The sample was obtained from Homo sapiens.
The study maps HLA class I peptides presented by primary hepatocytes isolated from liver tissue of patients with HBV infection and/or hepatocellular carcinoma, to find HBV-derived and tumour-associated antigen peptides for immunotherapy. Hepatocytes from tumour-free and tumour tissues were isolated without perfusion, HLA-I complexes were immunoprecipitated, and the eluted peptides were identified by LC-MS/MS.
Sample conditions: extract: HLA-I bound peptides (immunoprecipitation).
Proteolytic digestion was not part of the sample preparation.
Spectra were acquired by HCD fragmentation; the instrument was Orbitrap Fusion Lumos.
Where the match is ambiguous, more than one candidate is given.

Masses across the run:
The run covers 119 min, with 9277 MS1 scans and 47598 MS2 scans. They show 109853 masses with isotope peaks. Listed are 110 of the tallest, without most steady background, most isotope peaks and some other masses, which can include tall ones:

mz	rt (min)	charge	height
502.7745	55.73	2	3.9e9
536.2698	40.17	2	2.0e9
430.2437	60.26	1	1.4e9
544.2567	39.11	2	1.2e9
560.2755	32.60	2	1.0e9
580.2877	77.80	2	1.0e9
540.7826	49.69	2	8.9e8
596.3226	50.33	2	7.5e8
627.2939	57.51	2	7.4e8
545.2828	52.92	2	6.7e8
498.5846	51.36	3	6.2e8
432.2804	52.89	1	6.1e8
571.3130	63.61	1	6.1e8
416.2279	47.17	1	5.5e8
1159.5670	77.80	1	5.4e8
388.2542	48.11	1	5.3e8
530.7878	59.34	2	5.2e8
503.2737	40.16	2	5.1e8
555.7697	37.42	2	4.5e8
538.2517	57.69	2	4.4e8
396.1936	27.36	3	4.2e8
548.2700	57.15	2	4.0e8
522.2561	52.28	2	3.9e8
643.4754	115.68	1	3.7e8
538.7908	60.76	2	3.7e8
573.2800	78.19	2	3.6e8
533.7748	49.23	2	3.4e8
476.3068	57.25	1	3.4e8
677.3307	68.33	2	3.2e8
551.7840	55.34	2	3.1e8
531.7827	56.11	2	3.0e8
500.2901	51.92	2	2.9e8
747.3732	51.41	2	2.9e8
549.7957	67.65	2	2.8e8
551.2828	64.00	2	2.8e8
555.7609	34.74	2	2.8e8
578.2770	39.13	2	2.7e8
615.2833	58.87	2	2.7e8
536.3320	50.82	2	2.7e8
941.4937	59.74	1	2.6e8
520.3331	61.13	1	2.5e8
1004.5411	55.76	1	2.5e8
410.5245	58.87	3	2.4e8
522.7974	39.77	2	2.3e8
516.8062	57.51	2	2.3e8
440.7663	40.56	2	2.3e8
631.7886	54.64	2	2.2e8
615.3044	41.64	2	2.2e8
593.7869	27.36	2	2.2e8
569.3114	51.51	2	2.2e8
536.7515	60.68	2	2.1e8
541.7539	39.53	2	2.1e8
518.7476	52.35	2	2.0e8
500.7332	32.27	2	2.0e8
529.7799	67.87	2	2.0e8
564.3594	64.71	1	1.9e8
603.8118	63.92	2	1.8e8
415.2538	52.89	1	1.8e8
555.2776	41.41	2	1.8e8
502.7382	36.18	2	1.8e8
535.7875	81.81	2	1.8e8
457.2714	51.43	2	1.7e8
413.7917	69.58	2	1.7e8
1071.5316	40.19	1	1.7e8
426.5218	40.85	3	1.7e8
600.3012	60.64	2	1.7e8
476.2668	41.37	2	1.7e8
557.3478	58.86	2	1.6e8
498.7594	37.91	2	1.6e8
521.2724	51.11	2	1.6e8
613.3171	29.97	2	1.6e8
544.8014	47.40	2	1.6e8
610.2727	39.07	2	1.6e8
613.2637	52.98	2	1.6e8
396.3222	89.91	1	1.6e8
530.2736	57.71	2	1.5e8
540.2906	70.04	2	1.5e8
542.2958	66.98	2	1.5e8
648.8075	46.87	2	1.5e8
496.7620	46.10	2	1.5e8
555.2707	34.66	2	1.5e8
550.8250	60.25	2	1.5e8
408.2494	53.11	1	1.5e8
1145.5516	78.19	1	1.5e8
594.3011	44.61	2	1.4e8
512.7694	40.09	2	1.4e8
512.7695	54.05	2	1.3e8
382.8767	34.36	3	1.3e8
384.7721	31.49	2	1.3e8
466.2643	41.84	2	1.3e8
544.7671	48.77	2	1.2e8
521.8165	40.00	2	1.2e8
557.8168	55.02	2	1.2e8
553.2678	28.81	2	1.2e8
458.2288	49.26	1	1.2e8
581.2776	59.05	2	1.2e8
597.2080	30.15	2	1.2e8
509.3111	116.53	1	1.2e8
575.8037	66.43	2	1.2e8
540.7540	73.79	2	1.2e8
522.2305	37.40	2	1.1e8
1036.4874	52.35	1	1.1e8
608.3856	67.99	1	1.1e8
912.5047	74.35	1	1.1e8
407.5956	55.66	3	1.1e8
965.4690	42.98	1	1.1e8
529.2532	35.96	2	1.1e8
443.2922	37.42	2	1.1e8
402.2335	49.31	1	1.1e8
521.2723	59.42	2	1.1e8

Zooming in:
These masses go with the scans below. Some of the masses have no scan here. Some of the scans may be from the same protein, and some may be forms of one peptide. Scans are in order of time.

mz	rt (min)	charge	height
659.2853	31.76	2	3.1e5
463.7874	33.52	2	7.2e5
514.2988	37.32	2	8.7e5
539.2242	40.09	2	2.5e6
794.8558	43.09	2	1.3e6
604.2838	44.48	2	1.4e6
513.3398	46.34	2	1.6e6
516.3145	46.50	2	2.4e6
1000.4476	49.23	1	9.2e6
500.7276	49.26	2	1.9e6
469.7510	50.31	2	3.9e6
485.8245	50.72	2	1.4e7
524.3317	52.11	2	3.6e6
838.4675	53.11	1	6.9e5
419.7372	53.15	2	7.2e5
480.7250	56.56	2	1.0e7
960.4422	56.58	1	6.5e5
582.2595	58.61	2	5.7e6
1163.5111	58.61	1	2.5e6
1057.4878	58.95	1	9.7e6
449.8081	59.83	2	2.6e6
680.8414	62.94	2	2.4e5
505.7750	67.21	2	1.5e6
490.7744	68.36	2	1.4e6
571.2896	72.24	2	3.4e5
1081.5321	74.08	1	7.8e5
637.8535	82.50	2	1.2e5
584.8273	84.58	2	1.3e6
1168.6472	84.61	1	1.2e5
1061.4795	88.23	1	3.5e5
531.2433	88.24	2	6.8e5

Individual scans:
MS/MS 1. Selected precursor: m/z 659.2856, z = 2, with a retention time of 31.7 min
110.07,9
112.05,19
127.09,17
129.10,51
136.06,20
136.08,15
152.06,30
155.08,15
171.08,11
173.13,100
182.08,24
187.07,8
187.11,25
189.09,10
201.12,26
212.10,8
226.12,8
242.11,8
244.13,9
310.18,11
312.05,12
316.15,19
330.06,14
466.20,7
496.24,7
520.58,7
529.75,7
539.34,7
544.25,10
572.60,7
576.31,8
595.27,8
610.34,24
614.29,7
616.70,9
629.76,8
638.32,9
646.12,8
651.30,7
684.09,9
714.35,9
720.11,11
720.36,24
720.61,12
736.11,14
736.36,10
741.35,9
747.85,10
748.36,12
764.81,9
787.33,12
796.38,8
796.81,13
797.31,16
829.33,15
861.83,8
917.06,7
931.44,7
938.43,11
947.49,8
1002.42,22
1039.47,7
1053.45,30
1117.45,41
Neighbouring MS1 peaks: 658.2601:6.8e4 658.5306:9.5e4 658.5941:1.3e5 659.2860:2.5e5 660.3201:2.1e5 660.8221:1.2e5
Peaks accounted for: y1 +Y (182.08), y2 +K (310.18), y4 +SM[Oxidation] (544.25), y6 +QD (787.33), y8 +SQ (1002.42), y9 +D (1117.45), b2 +SL (201.12), b3 +D (316.15), y5-CH4SO (595.27), y8-CH4SO (938.43), y9-CH4SO (1053.45), a2 (173.13), immonium Y (136.08)
Matches:
- SLDSQQDSM[Oxidation]KY (confidence 0.95)
From: Protein cordon-bleu (COBL, O75128)

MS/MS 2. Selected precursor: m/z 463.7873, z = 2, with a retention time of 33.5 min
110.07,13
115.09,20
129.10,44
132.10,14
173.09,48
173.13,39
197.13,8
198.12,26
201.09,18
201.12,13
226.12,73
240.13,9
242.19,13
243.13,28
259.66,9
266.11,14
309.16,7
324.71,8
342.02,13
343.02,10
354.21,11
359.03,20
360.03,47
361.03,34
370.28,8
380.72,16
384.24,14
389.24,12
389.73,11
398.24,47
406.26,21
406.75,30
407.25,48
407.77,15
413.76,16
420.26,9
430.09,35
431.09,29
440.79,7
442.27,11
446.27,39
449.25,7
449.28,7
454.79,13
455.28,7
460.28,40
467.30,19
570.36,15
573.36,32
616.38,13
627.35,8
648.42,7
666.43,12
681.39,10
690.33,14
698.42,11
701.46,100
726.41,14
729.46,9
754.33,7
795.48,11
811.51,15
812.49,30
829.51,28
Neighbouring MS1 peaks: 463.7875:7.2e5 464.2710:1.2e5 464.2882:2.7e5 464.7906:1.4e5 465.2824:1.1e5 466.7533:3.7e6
Peaks accounted for: y1 +L (132.10), y4 +KAE (460.28), y5 +I (573.36), y6 +K (701.46), y7 +Q (829.51), b2 +PQ (226.12), b3 +K (354.21), b4 +I (467.30), b6 +KA (666.43), b7 +E (795.48), b7++ (398.24), y2-H2O (243.13), y4-H2O (442.27), y7-H2O (811.51), y7-NH3 (812.49), y7-H2O++ (406.26), y7-NH3++ (406.75), b4-H2O (449.28), b6-H2O (648.42), b6-H2O++ (324.71), b7-H2O++ (389.24), b7-NH3++ (389.73), a2 (198.12), parent-H2O++ (454.79), parent-NH3++ (455.28), int(AE-CO) (173.09), int(AE) (201.09), int(KI) (242.19), int(KIK) (370.28)
Matches:
- PQKIKAEL (confidence 0.99)
From: Ras and Rab interactor 2 (RIN2, Q8WYP3)

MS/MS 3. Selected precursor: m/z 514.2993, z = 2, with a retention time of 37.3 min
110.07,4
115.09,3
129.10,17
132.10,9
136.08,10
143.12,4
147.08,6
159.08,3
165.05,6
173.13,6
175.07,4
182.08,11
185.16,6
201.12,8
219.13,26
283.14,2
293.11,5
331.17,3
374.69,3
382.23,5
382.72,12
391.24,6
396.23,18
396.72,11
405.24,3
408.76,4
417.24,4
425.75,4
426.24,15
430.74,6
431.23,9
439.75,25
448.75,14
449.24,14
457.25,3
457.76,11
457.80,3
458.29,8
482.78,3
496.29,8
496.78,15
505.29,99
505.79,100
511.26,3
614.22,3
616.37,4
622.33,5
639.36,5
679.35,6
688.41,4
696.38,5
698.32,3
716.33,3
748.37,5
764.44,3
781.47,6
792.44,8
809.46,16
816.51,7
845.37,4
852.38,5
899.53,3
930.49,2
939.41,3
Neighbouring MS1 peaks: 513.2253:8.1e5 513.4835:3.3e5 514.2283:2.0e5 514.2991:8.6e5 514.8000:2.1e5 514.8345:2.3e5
Peaks accounted for: y1 +L (132.10), y2 +S (219.13), y8 (899.53), b4 (511.26), b5 +K (639.36), b6 +G (696.38), b7 +L (809.46), b7++ (405.24), b8++ +S (448.75), y2-H2O (201.12), b5-NH3 (622.33), b6-NH3 (679.35), b7-NH3 (792.44), b7-H2O++ (396.23), b7-NH3++ (396.72), b8-H2O++ (439.75), a7 (781.47), parent-H2O++ (505.29), parent-NH3++ (505.79)
Matches:
- QPREKGLSL (confidence 0.99)
From: Cyclin-G2 (CCNG2, Q16589)

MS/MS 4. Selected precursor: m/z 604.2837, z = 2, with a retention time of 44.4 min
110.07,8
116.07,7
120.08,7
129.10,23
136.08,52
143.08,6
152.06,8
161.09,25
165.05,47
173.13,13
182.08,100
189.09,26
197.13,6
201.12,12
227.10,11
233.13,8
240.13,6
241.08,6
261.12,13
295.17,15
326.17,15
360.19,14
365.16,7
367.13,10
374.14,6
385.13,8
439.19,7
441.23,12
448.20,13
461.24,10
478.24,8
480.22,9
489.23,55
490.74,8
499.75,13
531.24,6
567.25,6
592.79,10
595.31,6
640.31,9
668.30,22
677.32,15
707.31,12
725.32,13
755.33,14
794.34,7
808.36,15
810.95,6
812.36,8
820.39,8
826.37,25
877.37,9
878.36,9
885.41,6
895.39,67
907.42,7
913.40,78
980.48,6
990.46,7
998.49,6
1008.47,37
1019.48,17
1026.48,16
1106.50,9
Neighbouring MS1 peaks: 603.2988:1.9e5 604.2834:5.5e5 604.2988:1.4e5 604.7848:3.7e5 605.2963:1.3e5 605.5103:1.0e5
Peaks accounted for: y1 +Y (182.08), y2 +L (295.17), y6 (677.32), y9 +DNI (1019.48), y10 +S (1106.50), b2 +TS (189.09), b5 +DNI (531.24), b6 +H (668.30), b7 +S (755.33), b8 +A (826.37), b9 +S (913.40), b10 +L (1026.48), b8-H2O (808.36), b9-H2O (895.39), b9-H2O++ (448.20), b10-H2O (1008.47), a2 (161.09), a9 (885.41), a10 (998.49), int(SL-CO) (173.13), int(SL) (201.12), int(DNIH) (480.22), immonium H (110.07), immonium Y (136.08)
Matches:
- TSDNIHSASLY (confidence 0.99)
From: Histone-lysine N-methyltransferase ASH1L (ASH1L, Q9NR48)

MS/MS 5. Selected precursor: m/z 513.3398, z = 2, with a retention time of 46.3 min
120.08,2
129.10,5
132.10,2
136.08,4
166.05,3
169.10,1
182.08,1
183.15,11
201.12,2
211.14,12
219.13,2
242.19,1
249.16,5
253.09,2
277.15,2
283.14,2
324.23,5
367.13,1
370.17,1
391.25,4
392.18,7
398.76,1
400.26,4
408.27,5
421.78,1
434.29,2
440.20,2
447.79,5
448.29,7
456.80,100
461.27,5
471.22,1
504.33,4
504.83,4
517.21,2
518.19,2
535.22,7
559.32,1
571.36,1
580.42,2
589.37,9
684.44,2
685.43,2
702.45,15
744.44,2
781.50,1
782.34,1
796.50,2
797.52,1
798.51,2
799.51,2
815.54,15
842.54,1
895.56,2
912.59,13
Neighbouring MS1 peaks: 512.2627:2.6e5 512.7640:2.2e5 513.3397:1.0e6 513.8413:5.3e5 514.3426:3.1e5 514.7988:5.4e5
Peaks accounted for: y1 +L (132.10), y2 +S (219.13), y4 +KN (461.27), y5 +K (589.37), y6 +I (702.45), y7 +L (815.54), y7++ (408.27), y8 +P (912.59), y8++ (456.80), b2 +IP (211.14), b3 +L (324.23), b8++ (447.79), y2-H2O (201.12), y5-H2O (571.36), y6-H2O (684.44), y7-H2O (797.52), y7-NH3 (798.51), y8-NH3 (895.56), y8-NH3++ (448.29), a2 (183.15), parent-H2O++ (504.33), int(IK) (242.19), int(PLIKK) (580.42), parent-H2O++ 13C (504.83)
Matches:
- IPLIKKNSL (confidence 0.99)
From: Proteasome adapter and scaffold protein ECM29 (ECPAS, Q5VYK3)

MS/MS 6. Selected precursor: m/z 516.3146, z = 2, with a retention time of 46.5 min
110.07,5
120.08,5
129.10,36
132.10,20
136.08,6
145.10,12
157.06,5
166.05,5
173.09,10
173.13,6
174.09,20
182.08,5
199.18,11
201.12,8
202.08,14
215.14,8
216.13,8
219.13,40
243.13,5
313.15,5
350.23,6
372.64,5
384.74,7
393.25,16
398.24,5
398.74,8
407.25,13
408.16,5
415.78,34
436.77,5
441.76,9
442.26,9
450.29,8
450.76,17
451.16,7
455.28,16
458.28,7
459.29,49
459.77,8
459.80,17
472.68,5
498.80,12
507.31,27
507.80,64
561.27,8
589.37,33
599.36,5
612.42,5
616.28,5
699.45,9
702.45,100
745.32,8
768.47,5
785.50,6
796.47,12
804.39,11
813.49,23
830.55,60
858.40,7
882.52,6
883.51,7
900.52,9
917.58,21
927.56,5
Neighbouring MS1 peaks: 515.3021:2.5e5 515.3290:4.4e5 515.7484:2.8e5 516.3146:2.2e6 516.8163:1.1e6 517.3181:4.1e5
Peaks accounted for: y1 +L (132.10), y2 +S (219.13), y5 +RTL (589.37), y6 +L (702.45), y7 +K (830.55), y7++ (415.78), y8 +S (917.58), y8++ (459.29), b2 +NS (202.08), b5 +KLR (599.36), b7 +TL (813.49), b7++ (407.25), b8 +S (900.52), b8++ (450.76), y2-H2O (201.12), y8-H2O++ (450.29), b3-NH3 (313.15), b7-NH3 (796.47), b7-H2O++ (398.24), b7-NH3++ (398.74), b8-H2O (882.52), b8-NH3 (883.51), b8-H2O++ (441.76), b8-NH3++ (442.26), a2 (174.09), a7 (785.50), parent-H2O++ (507.31), parent-NH3++ (507.80), int(TL) (215.14), int(SK) (216.13)
Matches:
- NSKLRTLSL (confidence 0.99)
From: Proteasome adapter and scaffold protein ECM29 (ECPAS, Q5VYK3)

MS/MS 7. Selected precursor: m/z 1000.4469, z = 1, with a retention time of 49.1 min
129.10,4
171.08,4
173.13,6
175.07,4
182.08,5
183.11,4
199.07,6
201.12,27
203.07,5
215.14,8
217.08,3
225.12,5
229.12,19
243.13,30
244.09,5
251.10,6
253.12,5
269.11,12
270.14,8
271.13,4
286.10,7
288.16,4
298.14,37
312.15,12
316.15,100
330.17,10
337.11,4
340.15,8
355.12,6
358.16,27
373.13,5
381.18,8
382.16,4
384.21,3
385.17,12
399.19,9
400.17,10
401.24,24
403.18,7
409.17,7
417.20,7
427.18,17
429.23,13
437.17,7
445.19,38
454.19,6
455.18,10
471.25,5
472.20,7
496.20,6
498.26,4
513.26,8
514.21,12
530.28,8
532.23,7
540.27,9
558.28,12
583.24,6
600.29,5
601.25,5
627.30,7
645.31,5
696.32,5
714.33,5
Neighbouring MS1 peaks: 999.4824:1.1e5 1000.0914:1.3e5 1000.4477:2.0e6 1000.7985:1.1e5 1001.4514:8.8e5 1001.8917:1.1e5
Peaks accounted for: y1 +Y (182.08), y2 +S (269.11), b2 +LS (201.12), b3 +D (316.15), b4 +L (429.23), b5 +E (558.28), b6 +S (645.31), y2-H2O (251.10), b5-H2O (540.27), b6-H2O (627.30), b7-H2O (714.33), a2 (173.13), a3 (288.16), a4 (401.24), a5 (530.28), int(LES-H2O) (312.15), int(LES) (330.17), int(DLE-H2O) (340.15), int(DLE) (358.16), int(LESS) (417.20), int(SDLE) (445.19)
Matches:
- LSDLESSSY (confidence 0.99)
From: Nuclear factor 1 A-type (NFIA, Q12857)

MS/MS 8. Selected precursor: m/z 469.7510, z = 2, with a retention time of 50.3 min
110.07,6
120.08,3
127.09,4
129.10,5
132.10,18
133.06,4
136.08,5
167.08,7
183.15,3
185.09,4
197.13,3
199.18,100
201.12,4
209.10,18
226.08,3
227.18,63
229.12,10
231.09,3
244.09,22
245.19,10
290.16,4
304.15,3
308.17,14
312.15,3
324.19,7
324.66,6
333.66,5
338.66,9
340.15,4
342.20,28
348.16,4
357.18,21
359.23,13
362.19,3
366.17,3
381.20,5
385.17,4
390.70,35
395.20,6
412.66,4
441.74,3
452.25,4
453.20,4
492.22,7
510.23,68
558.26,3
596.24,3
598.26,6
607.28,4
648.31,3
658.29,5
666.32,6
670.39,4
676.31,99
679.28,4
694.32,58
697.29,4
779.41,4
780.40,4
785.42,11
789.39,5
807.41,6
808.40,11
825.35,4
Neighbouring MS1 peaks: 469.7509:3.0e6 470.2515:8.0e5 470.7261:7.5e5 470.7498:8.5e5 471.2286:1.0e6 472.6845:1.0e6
Peaks accounted for: y1 +L (132.10), y2 +I (245.19), b2 +HA (209.10), b3 +V (308.17), b4 +S (395.20), b5 +D (510.23), b6 +P (607.28), b6++ (304.15), b7 +S (694.32), b8 +I (807.41), y2-H2O (227.18), b3-H2O (290.16), b5-H2O (492.22), b7-H2O (676.31), b7-H2O++ (338.66), b8-H2O (789.39), a7 (666.32), a8 (779.41), int(PS-H2O) (167.08), int(PS) (185.09), int(SI) (201.12), immonium H (110.07)
Matches:
- HAVSDPSIL (confidence 0.99)
From: Eukaryotic translation initiation factor 2 subunit 1 (EIF2S1, P05198)

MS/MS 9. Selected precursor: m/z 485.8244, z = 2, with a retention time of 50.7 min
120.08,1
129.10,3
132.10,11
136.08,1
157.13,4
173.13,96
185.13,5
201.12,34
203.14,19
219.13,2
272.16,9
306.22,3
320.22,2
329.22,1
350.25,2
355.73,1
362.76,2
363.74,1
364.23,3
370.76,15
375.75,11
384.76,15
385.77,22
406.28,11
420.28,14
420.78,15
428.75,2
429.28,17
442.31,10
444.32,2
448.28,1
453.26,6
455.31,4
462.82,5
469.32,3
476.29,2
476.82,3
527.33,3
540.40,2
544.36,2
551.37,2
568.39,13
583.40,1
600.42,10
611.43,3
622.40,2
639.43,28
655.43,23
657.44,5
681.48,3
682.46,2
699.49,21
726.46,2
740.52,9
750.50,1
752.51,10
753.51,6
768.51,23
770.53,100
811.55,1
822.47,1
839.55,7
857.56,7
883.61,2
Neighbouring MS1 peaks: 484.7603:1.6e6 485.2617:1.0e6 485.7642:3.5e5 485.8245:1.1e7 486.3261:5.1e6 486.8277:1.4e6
Peaks accounted for: y1 +L (132.10), y2 +A (203.14), y4 +KI (444.32), y5 +R (600.42), y6 +V (699.49), y6++ (350.25), y7 +A (770.53), y7++ (385.77), y8 +L (883.61), y8++ (442.31), b2 +SL (201.12), b3 +A (272.16), b5 +VR (527.33), b6 +K (655.43), b7 +I (768.51), b7++ (384.76), b8 +A (839.55), b8++ (420.28), y2-H2O (185.13), y5-NH3 (583.40), y6-NH3 (682.46), y7-NH3 (753.51), b7-H2O (750.50), b7-H2O++ (375.75), a2 (173.13), a7 (740.52), a8 (811.55), parent-H2O++ (476.82), int(AVRK) (455.31), int(RKIA) (469.32), b8++ 13C (420.78)
Matches:
- SLAVRKIAL (confidence 0.99)
From: Retinol-binding protein 5 (RBP5, P82980)

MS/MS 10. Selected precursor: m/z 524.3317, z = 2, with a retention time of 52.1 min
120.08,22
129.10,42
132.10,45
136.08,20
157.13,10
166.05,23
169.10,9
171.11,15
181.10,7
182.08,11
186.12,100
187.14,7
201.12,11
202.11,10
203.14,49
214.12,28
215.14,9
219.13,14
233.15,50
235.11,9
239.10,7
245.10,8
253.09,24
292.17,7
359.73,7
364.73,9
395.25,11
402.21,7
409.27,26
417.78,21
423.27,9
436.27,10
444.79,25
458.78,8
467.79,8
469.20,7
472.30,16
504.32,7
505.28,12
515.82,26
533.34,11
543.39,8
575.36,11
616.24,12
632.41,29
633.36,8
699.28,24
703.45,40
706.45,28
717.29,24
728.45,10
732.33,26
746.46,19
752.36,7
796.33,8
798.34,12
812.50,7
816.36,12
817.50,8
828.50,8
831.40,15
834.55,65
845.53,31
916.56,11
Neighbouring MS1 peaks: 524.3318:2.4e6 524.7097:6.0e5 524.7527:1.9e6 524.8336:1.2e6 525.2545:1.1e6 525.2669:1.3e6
Peaks accounted for: y1 +I (132.10), y2 +A (203.14), y5 +KIV (543.39), y6 +Y (706.45), y7 +K (834.55), y7++ (417.78), b2 +NV (214.12), b4 +KY (505.28), b6 +KI (746.46), b7 +V (845.53), b7++ (423.27), b8 +A (916.56), b8++ (458.78), b6-H2O (728.45), b6-H2O++ (364.73), b7-NH3 (828.50), a2 (186.12), parent-NH3++ (515.82), int(VA) (171.11), int(KY) (292.17), int(YKIV) (504.32), int(KYKI) (533.34), immonium Y (136.08)
Matches:
- NVKYKIVAI (confidence 0.99)
From: Proteasome adapter and scaffold protein ECM29 (ECPAS, Q5VYK3)

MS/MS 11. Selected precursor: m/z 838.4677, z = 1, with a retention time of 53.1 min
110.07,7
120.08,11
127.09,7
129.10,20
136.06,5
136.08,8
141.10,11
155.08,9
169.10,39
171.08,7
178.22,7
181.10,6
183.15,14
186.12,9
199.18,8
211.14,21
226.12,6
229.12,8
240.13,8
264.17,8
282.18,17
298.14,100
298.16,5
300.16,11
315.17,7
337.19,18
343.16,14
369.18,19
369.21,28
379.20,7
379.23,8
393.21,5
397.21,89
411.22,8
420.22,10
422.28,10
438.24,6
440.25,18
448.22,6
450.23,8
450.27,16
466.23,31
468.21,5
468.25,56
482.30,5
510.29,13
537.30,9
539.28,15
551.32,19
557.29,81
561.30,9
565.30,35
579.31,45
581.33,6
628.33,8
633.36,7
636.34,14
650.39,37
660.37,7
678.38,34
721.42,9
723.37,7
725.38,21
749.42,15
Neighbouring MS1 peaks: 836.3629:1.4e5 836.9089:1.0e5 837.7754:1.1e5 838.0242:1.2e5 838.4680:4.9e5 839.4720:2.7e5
Peaks accounted for: y6 (557.29), y7 +A (628.33), y8 +P (725.38), b2 +LP (211.14), b3 +A (282.18), b4 +P (379.23), b5 +A (450.27), b6 +E (579.31), b7 +V (678.38), b8 +A (749.42), y6-H2O (539.28), b6-H2O (561.30), b7-H2O (660.37), a2 (183.15), a5 (422.28), a6 (551.32), a7 (650.39), a8 (721.42), int(APA) (240.13), int(PAE) (298.14), int(AEV) (300.16), int(PAPA) (337.19), int(APAE) (369.18), int(PAEV) (397.21), int(PAPAE) (466.23), int(PAEVA) (468.25), int(PAPAEV) (565.30)
Matches:
- LPAPAEVAA (confidence 0.99)
From: DNA mismatch repair protein Mlh1 (MLH1, P40692)

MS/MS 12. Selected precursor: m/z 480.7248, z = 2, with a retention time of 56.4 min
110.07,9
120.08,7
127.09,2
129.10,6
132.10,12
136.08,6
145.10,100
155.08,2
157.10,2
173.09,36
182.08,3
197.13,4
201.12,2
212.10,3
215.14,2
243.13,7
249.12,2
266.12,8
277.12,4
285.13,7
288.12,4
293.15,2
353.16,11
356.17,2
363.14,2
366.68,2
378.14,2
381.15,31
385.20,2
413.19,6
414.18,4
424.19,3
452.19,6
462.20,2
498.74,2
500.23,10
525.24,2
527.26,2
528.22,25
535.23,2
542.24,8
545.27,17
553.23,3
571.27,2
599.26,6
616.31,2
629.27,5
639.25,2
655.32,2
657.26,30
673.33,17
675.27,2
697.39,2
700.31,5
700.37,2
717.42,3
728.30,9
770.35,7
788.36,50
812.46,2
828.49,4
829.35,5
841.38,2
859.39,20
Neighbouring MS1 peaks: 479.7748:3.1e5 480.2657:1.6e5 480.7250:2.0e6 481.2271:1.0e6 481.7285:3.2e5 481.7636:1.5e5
Peaks accounted for: y1 +L (132.10), y4 +HFE (545.27), y5 +A (616.31), y6 +G (673.33), y7 +D (788.36), y8 +A (859.39), b2 +TA (173.09), b3 +D (288.12), b6 +GAH (553.23), b6++ (277.12), b7 +F (700.31), b8 +E (829.35), y2-H2O (243.13), y4-H2O (527.26), y6-H2O (655.32), y7-H2O (770.35), y8-H2O (841.38), b2-H2O (155.08), b6-H2O (535.23), a2 (145.10), a6 (525.24), int(GAH) (266.12), int(HF) (285.13), int(AHF) (356.17), int(DGAH) (381.15), int(GAHF) (413.19), int(HFE) (414.18), immonium H (110.07), immonium F (120.08)
Matches:
- TADGAHFEL (confidence 0.99)
From: Calcium homeostasis endoplasmic reticulum protein (CHERP, Q8IWX8)

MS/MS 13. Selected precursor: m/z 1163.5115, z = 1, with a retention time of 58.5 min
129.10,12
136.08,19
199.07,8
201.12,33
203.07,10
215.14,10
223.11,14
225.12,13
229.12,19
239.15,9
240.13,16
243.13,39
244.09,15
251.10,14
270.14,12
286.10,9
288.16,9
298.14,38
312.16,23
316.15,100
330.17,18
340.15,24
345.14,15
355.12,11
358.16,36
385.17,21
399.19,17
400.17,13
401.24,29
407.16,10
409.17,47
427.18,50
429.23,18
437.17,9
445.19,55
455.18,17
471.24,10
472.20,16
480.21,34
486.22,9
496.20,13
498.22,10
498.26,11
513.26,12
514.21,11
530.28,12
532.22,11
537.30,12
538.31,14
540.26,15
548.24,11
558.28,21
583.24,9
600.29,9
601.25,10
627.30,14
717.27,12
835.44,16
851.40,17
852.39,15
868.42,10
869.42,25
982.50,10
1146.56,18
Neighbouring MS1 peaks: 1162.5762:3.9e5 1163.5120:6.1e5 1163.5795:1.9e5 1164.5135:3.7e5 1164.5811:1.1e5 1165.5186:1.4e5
Against scan 7, this peptide measures about 163.06 Da heavier. The peaks in common include that scan's b2, b3, b4 and b5. Moved by the same mass: scan 7's y1 to 345.14 (y2 here).
Peaks accounted for: y2 +YY (345.14), b2 +LS (201.12), b3 +D (316.15), b4 +L (429.23), b5 +E (558.28), y6-H2O (717.27), b5-H2O (540.26), b6-H2O (627.30), a3 (288.16), a4 (401.24), a5 (530.28), int(LES-H2O) (312.16), int(LES) (330.17), int(DLE-H2O) (340.15), int(DLE) (358.16), int(SDLE) (445.19), immonium Y (136.08)
Matches:
- LSDLESSSYY (confidence 0.99)
From: Nuclear factor 1 A-type (NFIA, Q12857)

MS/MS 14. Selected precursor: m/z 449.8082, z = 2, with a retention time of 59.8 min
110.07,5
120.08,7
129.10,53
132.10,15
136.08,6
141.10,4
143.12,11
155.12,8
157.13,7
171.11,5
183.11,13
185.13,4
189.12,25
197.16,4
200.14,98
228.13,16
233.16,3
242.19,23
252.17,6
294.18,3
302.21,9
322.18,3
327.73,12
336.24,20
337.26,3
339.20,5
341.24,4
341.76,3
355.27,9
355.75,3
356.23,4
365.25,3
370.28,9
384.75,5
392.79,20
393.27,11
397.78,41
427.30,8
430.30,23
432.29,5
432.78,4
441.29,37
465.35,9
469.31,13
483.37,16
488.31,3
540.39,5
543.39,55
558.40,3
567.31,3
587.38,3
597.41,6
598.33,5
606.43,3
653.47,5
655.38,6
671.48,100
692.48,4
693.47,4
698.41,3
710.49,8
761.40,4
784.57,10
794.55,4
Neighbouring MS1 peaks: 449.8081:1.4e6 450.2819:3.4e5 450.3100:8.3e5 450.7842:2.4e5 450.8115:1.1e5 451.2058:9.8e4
Peaks accounted for: y1 +L (132.10), y2 +G (189.12), y3 +I (302.21), y4 +K (430.30), y5 +L (543.39), y6 +K (671.48), y6++ (336.24), y7 +L (784.57), y7++ (392.79), b2 +NL (228.13), b3 +K (356.23), b4 +L (469.31), b5 +K (597.41), b6 +I (710.49), b6++ (355.75), y2-H2O (171.11), y6-NH3++ (327.73), b3-NH3 (339.20), b6-H2O (692.48), b6-NH3 (693.47), a2 (200.14), parent-NH3++ (441.29), int(LK) (242.19), int(LKL) (355.27), int(KLK) (370.28), int(LKLK) (483.37)
Matches:
- NLKLKIGL (confidence 0.99)
From: Histone-lysine N-methyltransferase ASH1L (ASH1L, Q9NR48)

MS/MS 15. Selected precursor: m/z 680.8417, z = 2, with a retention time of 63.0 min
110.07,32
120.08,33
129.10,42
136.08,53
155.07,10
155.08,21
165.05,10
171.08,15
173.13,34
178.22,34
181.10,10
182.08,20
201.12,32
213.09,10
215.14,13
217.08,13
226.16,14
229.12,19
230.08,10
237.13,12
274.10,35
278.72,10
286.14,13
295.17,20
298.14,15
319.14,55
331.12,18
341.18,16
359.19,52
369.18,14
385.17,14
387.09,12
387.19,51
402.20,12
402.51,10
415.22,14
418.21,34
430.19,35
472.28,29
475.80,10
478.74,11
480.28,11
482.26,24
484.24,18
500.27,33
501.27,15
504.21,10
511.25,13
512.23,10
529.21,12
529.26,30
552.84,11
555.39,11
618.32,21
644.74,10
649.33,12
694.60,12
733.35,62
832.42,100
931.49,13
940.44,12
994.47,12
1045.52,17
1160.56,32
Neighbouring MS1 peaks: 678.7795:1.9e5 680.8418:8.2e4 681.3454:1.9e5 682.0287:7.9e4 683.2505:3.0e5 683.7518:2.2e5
Peaks accounted for: y1 +Y (182.08), y2 +H (319.14), y3 +V (418.21), y5 +TV (618.32), y6 +D (733.35), y7 +V (832.42), y8 +V (931.49), y9 +N (1045.52), y10 +D (1160.56), b2 +VT (201.12), b4 +DN (430.19), b5 +V (529.26), b3-H2O (298.14), b5-H2O (511.25), b5-NH3 (512.23), a2 (173.13), a4 (402.20), a5 (501.27), int(TD) (217.08), int(DN) (230.08), int(VH) (237.13), int(TDN) (331.12), int(VVDT) (415.22), immonium H (110.07), immonium Y (136.08)
Matches:
- VTDNVVDTVVHY (confidence 0.99)
From: Perilipin-1 (PLIN1, O60240)

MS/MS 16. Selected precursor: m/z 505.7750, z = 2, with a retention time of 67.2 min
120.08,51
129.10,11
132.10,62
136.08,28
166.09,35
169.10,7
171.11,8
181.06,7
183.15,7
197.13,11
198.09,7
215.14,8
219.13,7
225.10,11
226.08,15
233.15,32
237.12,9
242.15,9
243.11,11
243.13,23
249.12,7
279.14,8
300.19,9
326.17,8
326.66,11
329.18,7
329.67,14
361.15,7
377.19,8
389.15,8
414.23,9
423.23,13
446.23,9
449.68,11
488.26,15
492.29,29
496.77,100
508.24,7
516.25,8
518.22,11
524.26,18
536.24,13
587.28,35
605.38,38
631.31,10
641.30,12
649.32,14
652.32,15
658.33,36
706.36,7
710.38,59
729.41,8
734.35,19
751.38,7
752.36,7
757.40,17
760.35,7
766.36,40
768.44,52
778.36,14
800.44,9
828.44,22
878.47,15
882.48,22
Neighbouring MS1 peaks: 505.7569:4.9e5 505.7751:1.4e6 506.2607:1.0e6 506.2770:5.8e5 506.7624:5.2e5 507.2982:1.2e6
Peaks accounted for: y1 +F (166.09), y2 +A (237.12), y4 +RV (492.29), y5 +L (605.38), y6 +Y (768.44), y7 +N (882.48), b2 +QN (243.11), b7++ (423.23), b2-H2O (225.10), b2-NH3 (226.08), b3-NH3 (389.15), b5-NH3 (658.33), b5-H2O++ (329.18), b5-NH3++ (329.67), b6-NH3 (757.40), b7-NH3 (828.44), b7-H2O++ (414.23), parent-H2O++ (496.77), int(VA) (171.11), immonium F (120.08), immonium Y (136.08)
Matches:
- QNYLRVAF (confidence 0.99)
From: Ras and Rab interactor 2 (RIN2, Q8WYP3)

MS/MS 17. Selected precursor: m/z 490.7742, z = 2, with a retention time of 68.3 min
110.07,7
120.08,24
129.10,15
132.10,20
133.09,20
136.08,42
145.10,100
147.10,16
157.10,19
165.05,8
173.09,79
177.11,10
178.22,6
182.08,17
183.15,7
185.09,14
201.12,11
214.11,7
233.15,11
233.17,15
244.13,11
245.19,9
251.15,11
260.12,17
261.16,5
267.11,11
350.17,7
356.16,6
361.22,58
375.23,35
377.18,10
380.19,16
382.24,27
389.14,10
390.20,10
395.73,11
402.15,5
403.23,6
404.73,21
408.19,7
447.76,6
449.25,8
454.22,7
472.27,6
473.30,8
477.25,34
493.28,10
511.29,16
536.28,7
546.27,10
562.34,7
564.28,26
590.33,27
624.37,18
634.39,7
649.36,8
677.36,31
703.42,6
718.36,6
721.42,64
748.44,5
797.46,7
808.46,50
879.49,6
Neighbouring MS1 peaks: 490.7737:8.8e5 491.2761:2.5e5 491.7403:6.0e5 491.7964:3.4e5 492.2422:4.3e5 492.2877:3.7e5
Peaks accounted for: y1 +L (132.10), y2 +I (245.19), y3 +H (382.24), y4 +E (511.29), y5 +L (624.37), y6 +P (721.42), y6++ (361.22), y7 +S (808.46), y7++ (404.73), y8 +A (879.49), b2 +TA (173.09), b3 +S (260.12), y4-H2O (493.28), y6-H2O (703.42), y7-H2O++ (395.73), b7-H2O (718.36), a2 (145.10), int(SP-CO) (157.10), int(SP) (185.09), int(HI) (251.15), int(EH) (267.11), int(LEH) (380.19), int(PLEH) (477.25), int(PLEHI) (590.33), immonium H (110.07)
Matches:
- TASPLEHIL (confidence 0.99)
From: Death-inducer obliterator 1 (DIDO1, Q9BTC0)

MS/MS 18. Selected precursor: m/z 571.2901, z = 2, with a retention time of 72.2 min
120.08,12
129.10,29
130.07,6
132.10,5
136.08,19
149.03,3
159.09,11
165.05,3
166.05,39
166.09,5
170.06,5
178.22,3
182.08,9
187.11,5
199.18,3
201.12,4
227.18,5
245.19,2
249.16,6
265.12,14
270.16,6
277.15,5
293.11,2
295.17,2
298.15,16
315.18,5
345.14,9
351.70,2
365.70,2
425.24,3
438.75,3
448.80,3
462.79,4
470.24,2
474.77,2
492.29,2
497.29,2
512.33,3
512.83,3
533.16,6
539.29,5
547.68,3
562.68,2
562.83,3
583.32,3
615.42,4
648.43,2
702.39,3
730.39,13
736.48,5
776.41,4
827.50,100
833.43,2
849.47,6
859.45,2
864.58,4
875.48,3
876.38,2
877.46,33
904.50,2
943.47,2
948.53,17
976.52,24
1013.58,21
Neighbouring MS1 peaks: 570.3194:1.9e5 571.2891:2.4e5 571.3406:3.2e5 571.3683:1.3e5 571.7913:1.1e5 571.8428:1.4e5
Peaks accounted for: y1 +M[Oxidation] (166.05), y2 +V (265.12), y7 (943.47), b4 (470.24), b5 +L (583.32), b6 +F (730.39), b6++ (365.70), b7 +F (877.46), b8 +V (976.52), y2-CH4SO (201.12), a6 (702.39), a7 (849.47), a8 (948.53), parent-CH4SO++ (539.29), int(PDRLFF) (776.41), immonium F (120.08)
Matches:
- TPDRLFFVM[Oxidation] (confidence 0.99)
From: Protein kinase C eta type (PRKCH, P24723)

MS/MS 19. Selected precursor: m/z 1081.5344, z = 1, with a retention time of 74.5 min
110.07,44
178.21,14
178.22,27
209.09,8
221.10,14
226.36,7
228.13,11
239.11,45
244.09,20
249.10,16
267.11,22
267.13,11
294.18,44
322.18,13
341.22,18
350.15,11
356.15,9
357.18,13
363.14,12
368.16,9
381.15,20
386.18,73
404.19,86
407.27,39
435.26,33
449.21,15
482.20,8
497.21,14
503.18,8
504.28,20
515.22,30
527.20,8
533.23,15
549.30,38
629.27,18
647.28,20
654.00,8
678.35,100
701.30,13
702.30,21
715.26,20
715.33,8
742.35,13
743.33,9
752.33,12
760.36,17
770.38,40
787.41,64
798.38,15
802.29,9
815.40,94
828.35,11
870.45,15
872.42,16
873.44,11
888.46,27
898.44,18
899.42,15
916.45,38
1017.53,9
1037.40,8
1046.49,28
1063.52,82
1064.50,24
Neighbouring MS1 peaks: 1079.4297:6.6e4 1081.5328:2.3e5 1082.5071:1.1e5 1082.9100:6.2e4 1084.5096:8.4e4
Peaks accounted for: y2 +TF (267.13), y3 +H (404.19), y4 +E (533.23), y5 +N (647.28), y6 +L (760.36), y7 +I (873.44), b2 +[Gln->pyro-Glu]-QP (209.09), b3 +I (322.18), b4 +L (435.26), b5 +N (549.30), b6 +E (678.35), b7 +H (815.40), b8 +T (916.45), y3-H2O (386.18), y4-H2O (515.22), y5-H2O (629.27), y6-H2O (742.35), y6-NH3 (743.33), b7-NH3 (798.38), b8-H2O (898.44), b8-NH3 (899.42), a3 (294.18), a4 (407.27), a7 (787.41), a8 (888.46), parent-H2O (1063.52), parent-NH3 (1064.50), int(HT-H2O) (221.10), int(LN) (228.13), int(HT) (239.11), int(NE) (244.09), int(EH-H2O) (249.10), int(EH) (267.11), int(ILN) (341.22), int(EHT-H2O) (350.15), int(LNE) (357.18), int(NEH-H2O) (363.14), int(EHT) (368.16), int(NEH) (381.15), int(NEHT) (482.20), immonium H (110.07)
Matches:
- [Gln->pyro-Glu]-QPILNEHTF (confidence 0.99)
From: Haptoglobin (HP, P00738) (or a close relative)

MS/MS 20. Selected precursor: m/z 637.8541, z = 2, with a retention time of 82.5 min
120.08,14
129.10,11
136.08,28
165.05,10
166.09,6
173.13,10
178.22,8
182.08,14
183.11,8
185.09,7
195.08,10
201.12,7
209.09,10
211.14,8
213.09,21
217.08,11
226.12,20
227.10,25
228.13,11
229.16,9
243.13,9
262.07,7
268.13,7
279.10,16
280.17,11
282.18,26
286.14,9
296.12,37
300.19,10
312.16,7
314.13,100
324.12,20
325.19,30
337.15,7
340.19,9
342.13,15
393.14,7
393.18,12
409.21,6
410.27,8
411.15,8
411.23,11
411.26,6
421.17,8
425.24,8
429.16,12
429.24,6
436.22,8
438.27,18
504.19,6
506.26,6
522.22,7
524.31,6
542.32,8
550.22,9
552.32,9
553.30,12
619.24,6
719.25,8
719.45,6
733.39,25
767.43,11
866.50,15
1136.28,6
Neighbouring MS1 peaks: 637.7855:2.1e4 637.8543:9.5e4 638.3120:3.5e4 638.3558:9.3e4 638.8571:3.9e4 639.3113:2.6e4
Peaks accounted for: y1 +Y (182.08), y2 +N (296.12), y3 +L (409.21), y6 +PQV (733.39), b2 +LS (201.12), b3 +V (300.19), b5 +LE (542.32), b7 +PQ (767.43), b8 +V (866.50), y2-NH3 (279.10), b2-H2O (183.11), b3-H2O (282.18), b5-H2O (524.31), a2 (173.13), int(PQV) (325.19), int(LEP) (340.19), int(SVLE) (429.24), int(PQVL) (438.27), int(PQVLN) (552.32), immonium Y (136.08)
Matches:
- LSVLEPQVLNY (confidence 0.99)
From: Proteasome adapter and scaffold protein ECM29 (ECPAS, Q5VYK3)

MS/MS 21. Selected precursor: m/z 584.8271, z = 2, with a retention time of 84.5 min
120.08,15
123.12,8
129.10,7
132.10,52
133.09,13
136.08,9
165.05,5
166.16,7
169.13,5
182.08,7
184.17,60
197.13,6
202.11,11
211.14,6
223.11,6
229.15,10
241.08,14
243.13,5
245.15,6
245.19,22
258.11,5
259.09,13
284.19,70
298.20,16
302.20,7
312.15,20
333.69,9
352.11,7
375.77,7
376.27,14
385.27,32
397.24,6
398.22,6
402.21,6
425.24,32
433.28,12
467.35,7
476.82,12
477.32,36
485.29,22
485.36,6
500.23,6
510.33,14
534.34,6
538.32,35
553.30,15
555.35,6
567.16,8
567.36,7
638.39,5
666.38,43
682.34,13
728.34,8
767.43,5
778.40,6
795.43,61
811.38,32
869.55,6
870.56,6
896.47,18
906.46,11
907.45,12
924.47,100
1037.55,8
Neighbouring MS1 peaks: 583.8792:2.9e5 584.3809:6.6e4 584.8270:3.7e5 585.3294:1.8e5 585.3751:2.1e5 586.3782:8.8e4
Peaks accounted for: y1 +L (132.10), y2 +I (245.19), b2 +LP (211.14), b4 +VD (425.24), b5 +I (538.32), b6 +Q (666.38), b7 +E (795.43), b8 +E (924.47), b9 +I (1037.55), b7-NH3 (778.40), b8-H2O (906.46), b8-NH3 (907.45), a4 (397.24), a5 (510.33), a6 (638.39), a7 (767.43), a8 (896.47), int(PVD) (312.15), int(IQEE) (500.23), int(PVDIQ) (553.30), int(PVDIQE) (682.34)
Matches:
- LPVDIQEEIL (confidence 0.99)
From: DNA polymerase iota (POLI, Q9UNA4)

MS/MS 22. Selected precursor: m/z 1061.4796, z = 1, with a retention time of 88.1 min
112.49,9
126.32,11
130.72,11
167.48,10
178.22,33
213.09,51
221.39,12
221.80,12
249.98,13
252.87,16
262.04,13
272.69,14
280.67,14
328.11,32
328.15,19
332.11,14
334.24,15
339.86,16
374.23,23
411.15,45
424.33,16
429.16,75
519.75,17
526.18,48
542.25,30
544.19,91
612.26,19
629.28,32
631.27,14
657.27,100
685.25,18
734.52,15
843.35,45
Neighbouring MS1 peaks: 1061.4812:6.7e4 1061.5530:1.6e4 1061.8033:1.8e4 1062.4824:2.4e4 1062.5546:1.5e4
Peaks accounted for: b2 +DP (213.09), b3 +D (328.11), b4 +T (429.16), b5 +D (544.19), b6 +L (657.27), b7 +W (843.35), b4-H2O (411.15), b5-H2O (526.18), a6 (629.28), int(DTD) (332.11), int(PDTDL) (542.25)
Matches:
- DPDTDLWSL (confidence 0.99)
From: Kelch-like protein 21 (KLHL21, Q9UJP4)

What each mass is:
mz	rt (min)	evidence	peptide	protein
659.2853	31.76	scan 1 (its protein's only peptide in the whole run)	SLDSQQDSM[Oxidation]KY	COBL (rests on one peptide)
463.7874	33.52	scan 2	PQKIKAEL	RIN2
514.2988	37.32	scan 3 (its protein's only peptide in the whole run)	QPREKGLSL	CCNG2 (rests on one peptide)
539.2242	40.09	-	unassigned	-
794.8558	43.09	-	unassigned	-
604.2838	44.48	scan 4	TSDNIHSASLY	ASH1L
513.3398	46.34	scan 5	IPLIKKNSL	ECPAS
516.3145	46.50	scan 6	NSKLRTLSL	ECPAS
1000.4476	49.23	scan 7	LSDLESSSY	NFIA
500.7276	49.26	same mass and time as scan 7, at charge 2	LSDLESSSY	NFIA
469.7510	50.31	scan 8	HAVSDPSIL	EIF2S1
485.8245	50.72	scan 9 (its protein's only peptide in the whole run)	SLAVRKIAL	RBP5 (rests on one peptide)
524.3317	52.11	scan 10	NVKYKIVAI	ECPAS
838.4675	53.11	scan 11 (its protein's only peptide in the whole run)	LPAPAEVAA	MLH1 (rests on one peptide)
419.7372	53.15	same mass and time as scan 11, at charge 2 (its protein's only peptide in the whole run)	LPAPAEVAA	MLH1 (rests on one peptide)
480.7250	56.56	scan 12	TADGAHFEL	CHERP
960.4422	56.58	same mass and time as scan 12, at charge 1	TADGAHFEL	CHERP
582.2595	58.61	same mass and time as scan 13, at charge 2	LSDLESSSYY	NFIA
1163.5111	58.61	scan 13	LSDLESSSYY	NFIA
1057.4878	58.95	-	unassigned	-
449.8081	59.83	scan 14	NLKLKIGL	ASH1L
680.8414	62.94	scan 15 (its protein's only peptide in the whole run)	VTDNVVDTVVHY	PLIN1 (rests on one peptide)
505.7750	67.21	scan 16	QNYLRVAF	RIN2
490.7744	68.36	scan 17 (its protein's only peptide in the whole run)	TASPLEHIL	DIDO1 (rests on one peptide)
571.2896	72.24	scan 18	TPDRLFFVM[Oxidation]	PRKCH
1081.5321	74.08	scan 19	[Gln->pyro-Glu]-QPILNEHTF	HP (or a close relative)
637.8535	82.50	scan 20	LSVLEPQVLNY	ECPAS
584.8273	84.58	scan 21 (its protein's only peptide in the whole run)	LPVDIQEEIL	POLI (rests on one peptide)
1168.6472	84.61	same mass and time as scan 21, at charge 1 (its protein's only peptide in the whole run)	LPVDIQEEIL	POLI (rests on one peptide)
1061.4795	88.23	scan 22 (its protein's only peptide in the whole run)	DPDTDLWSL	KLHL21 (rests on one peptide)
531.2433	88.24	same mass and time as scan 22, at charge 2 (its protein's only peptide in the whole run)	DPDTDLWSL	KLHL21 (rests on one peptide)

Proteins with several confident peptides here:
- Scans 2 and 16: 2 peptides of Ras and Rab interactor 2 (RIN2, Q8WYP3). These scans cover residues 788-795 and 853-860 of its 895 residues.
- Scans 4 and 14: 2 peptides of Histone-lysine N-methyltransferase ASH1L (ASH1L, Q9NR48). These scans cover residues 84-91 and 2384-2394 of its 2969 residues.
- Scans 5, 6, 10 and 20: 4 peptides of Proteasome adapter and scaffold protein ECM29 (ECPAS, Q5VYK3). These scans cover residues 368-376, 1304-1314, 1628-1636 and 1659-1667 of its 1845 residues.
- Scans 7 and 13: 2 peptides of Nuclear factor 1 A-type (NFIA, Q12857). These scans cover residues 246-255 of its 509 residues.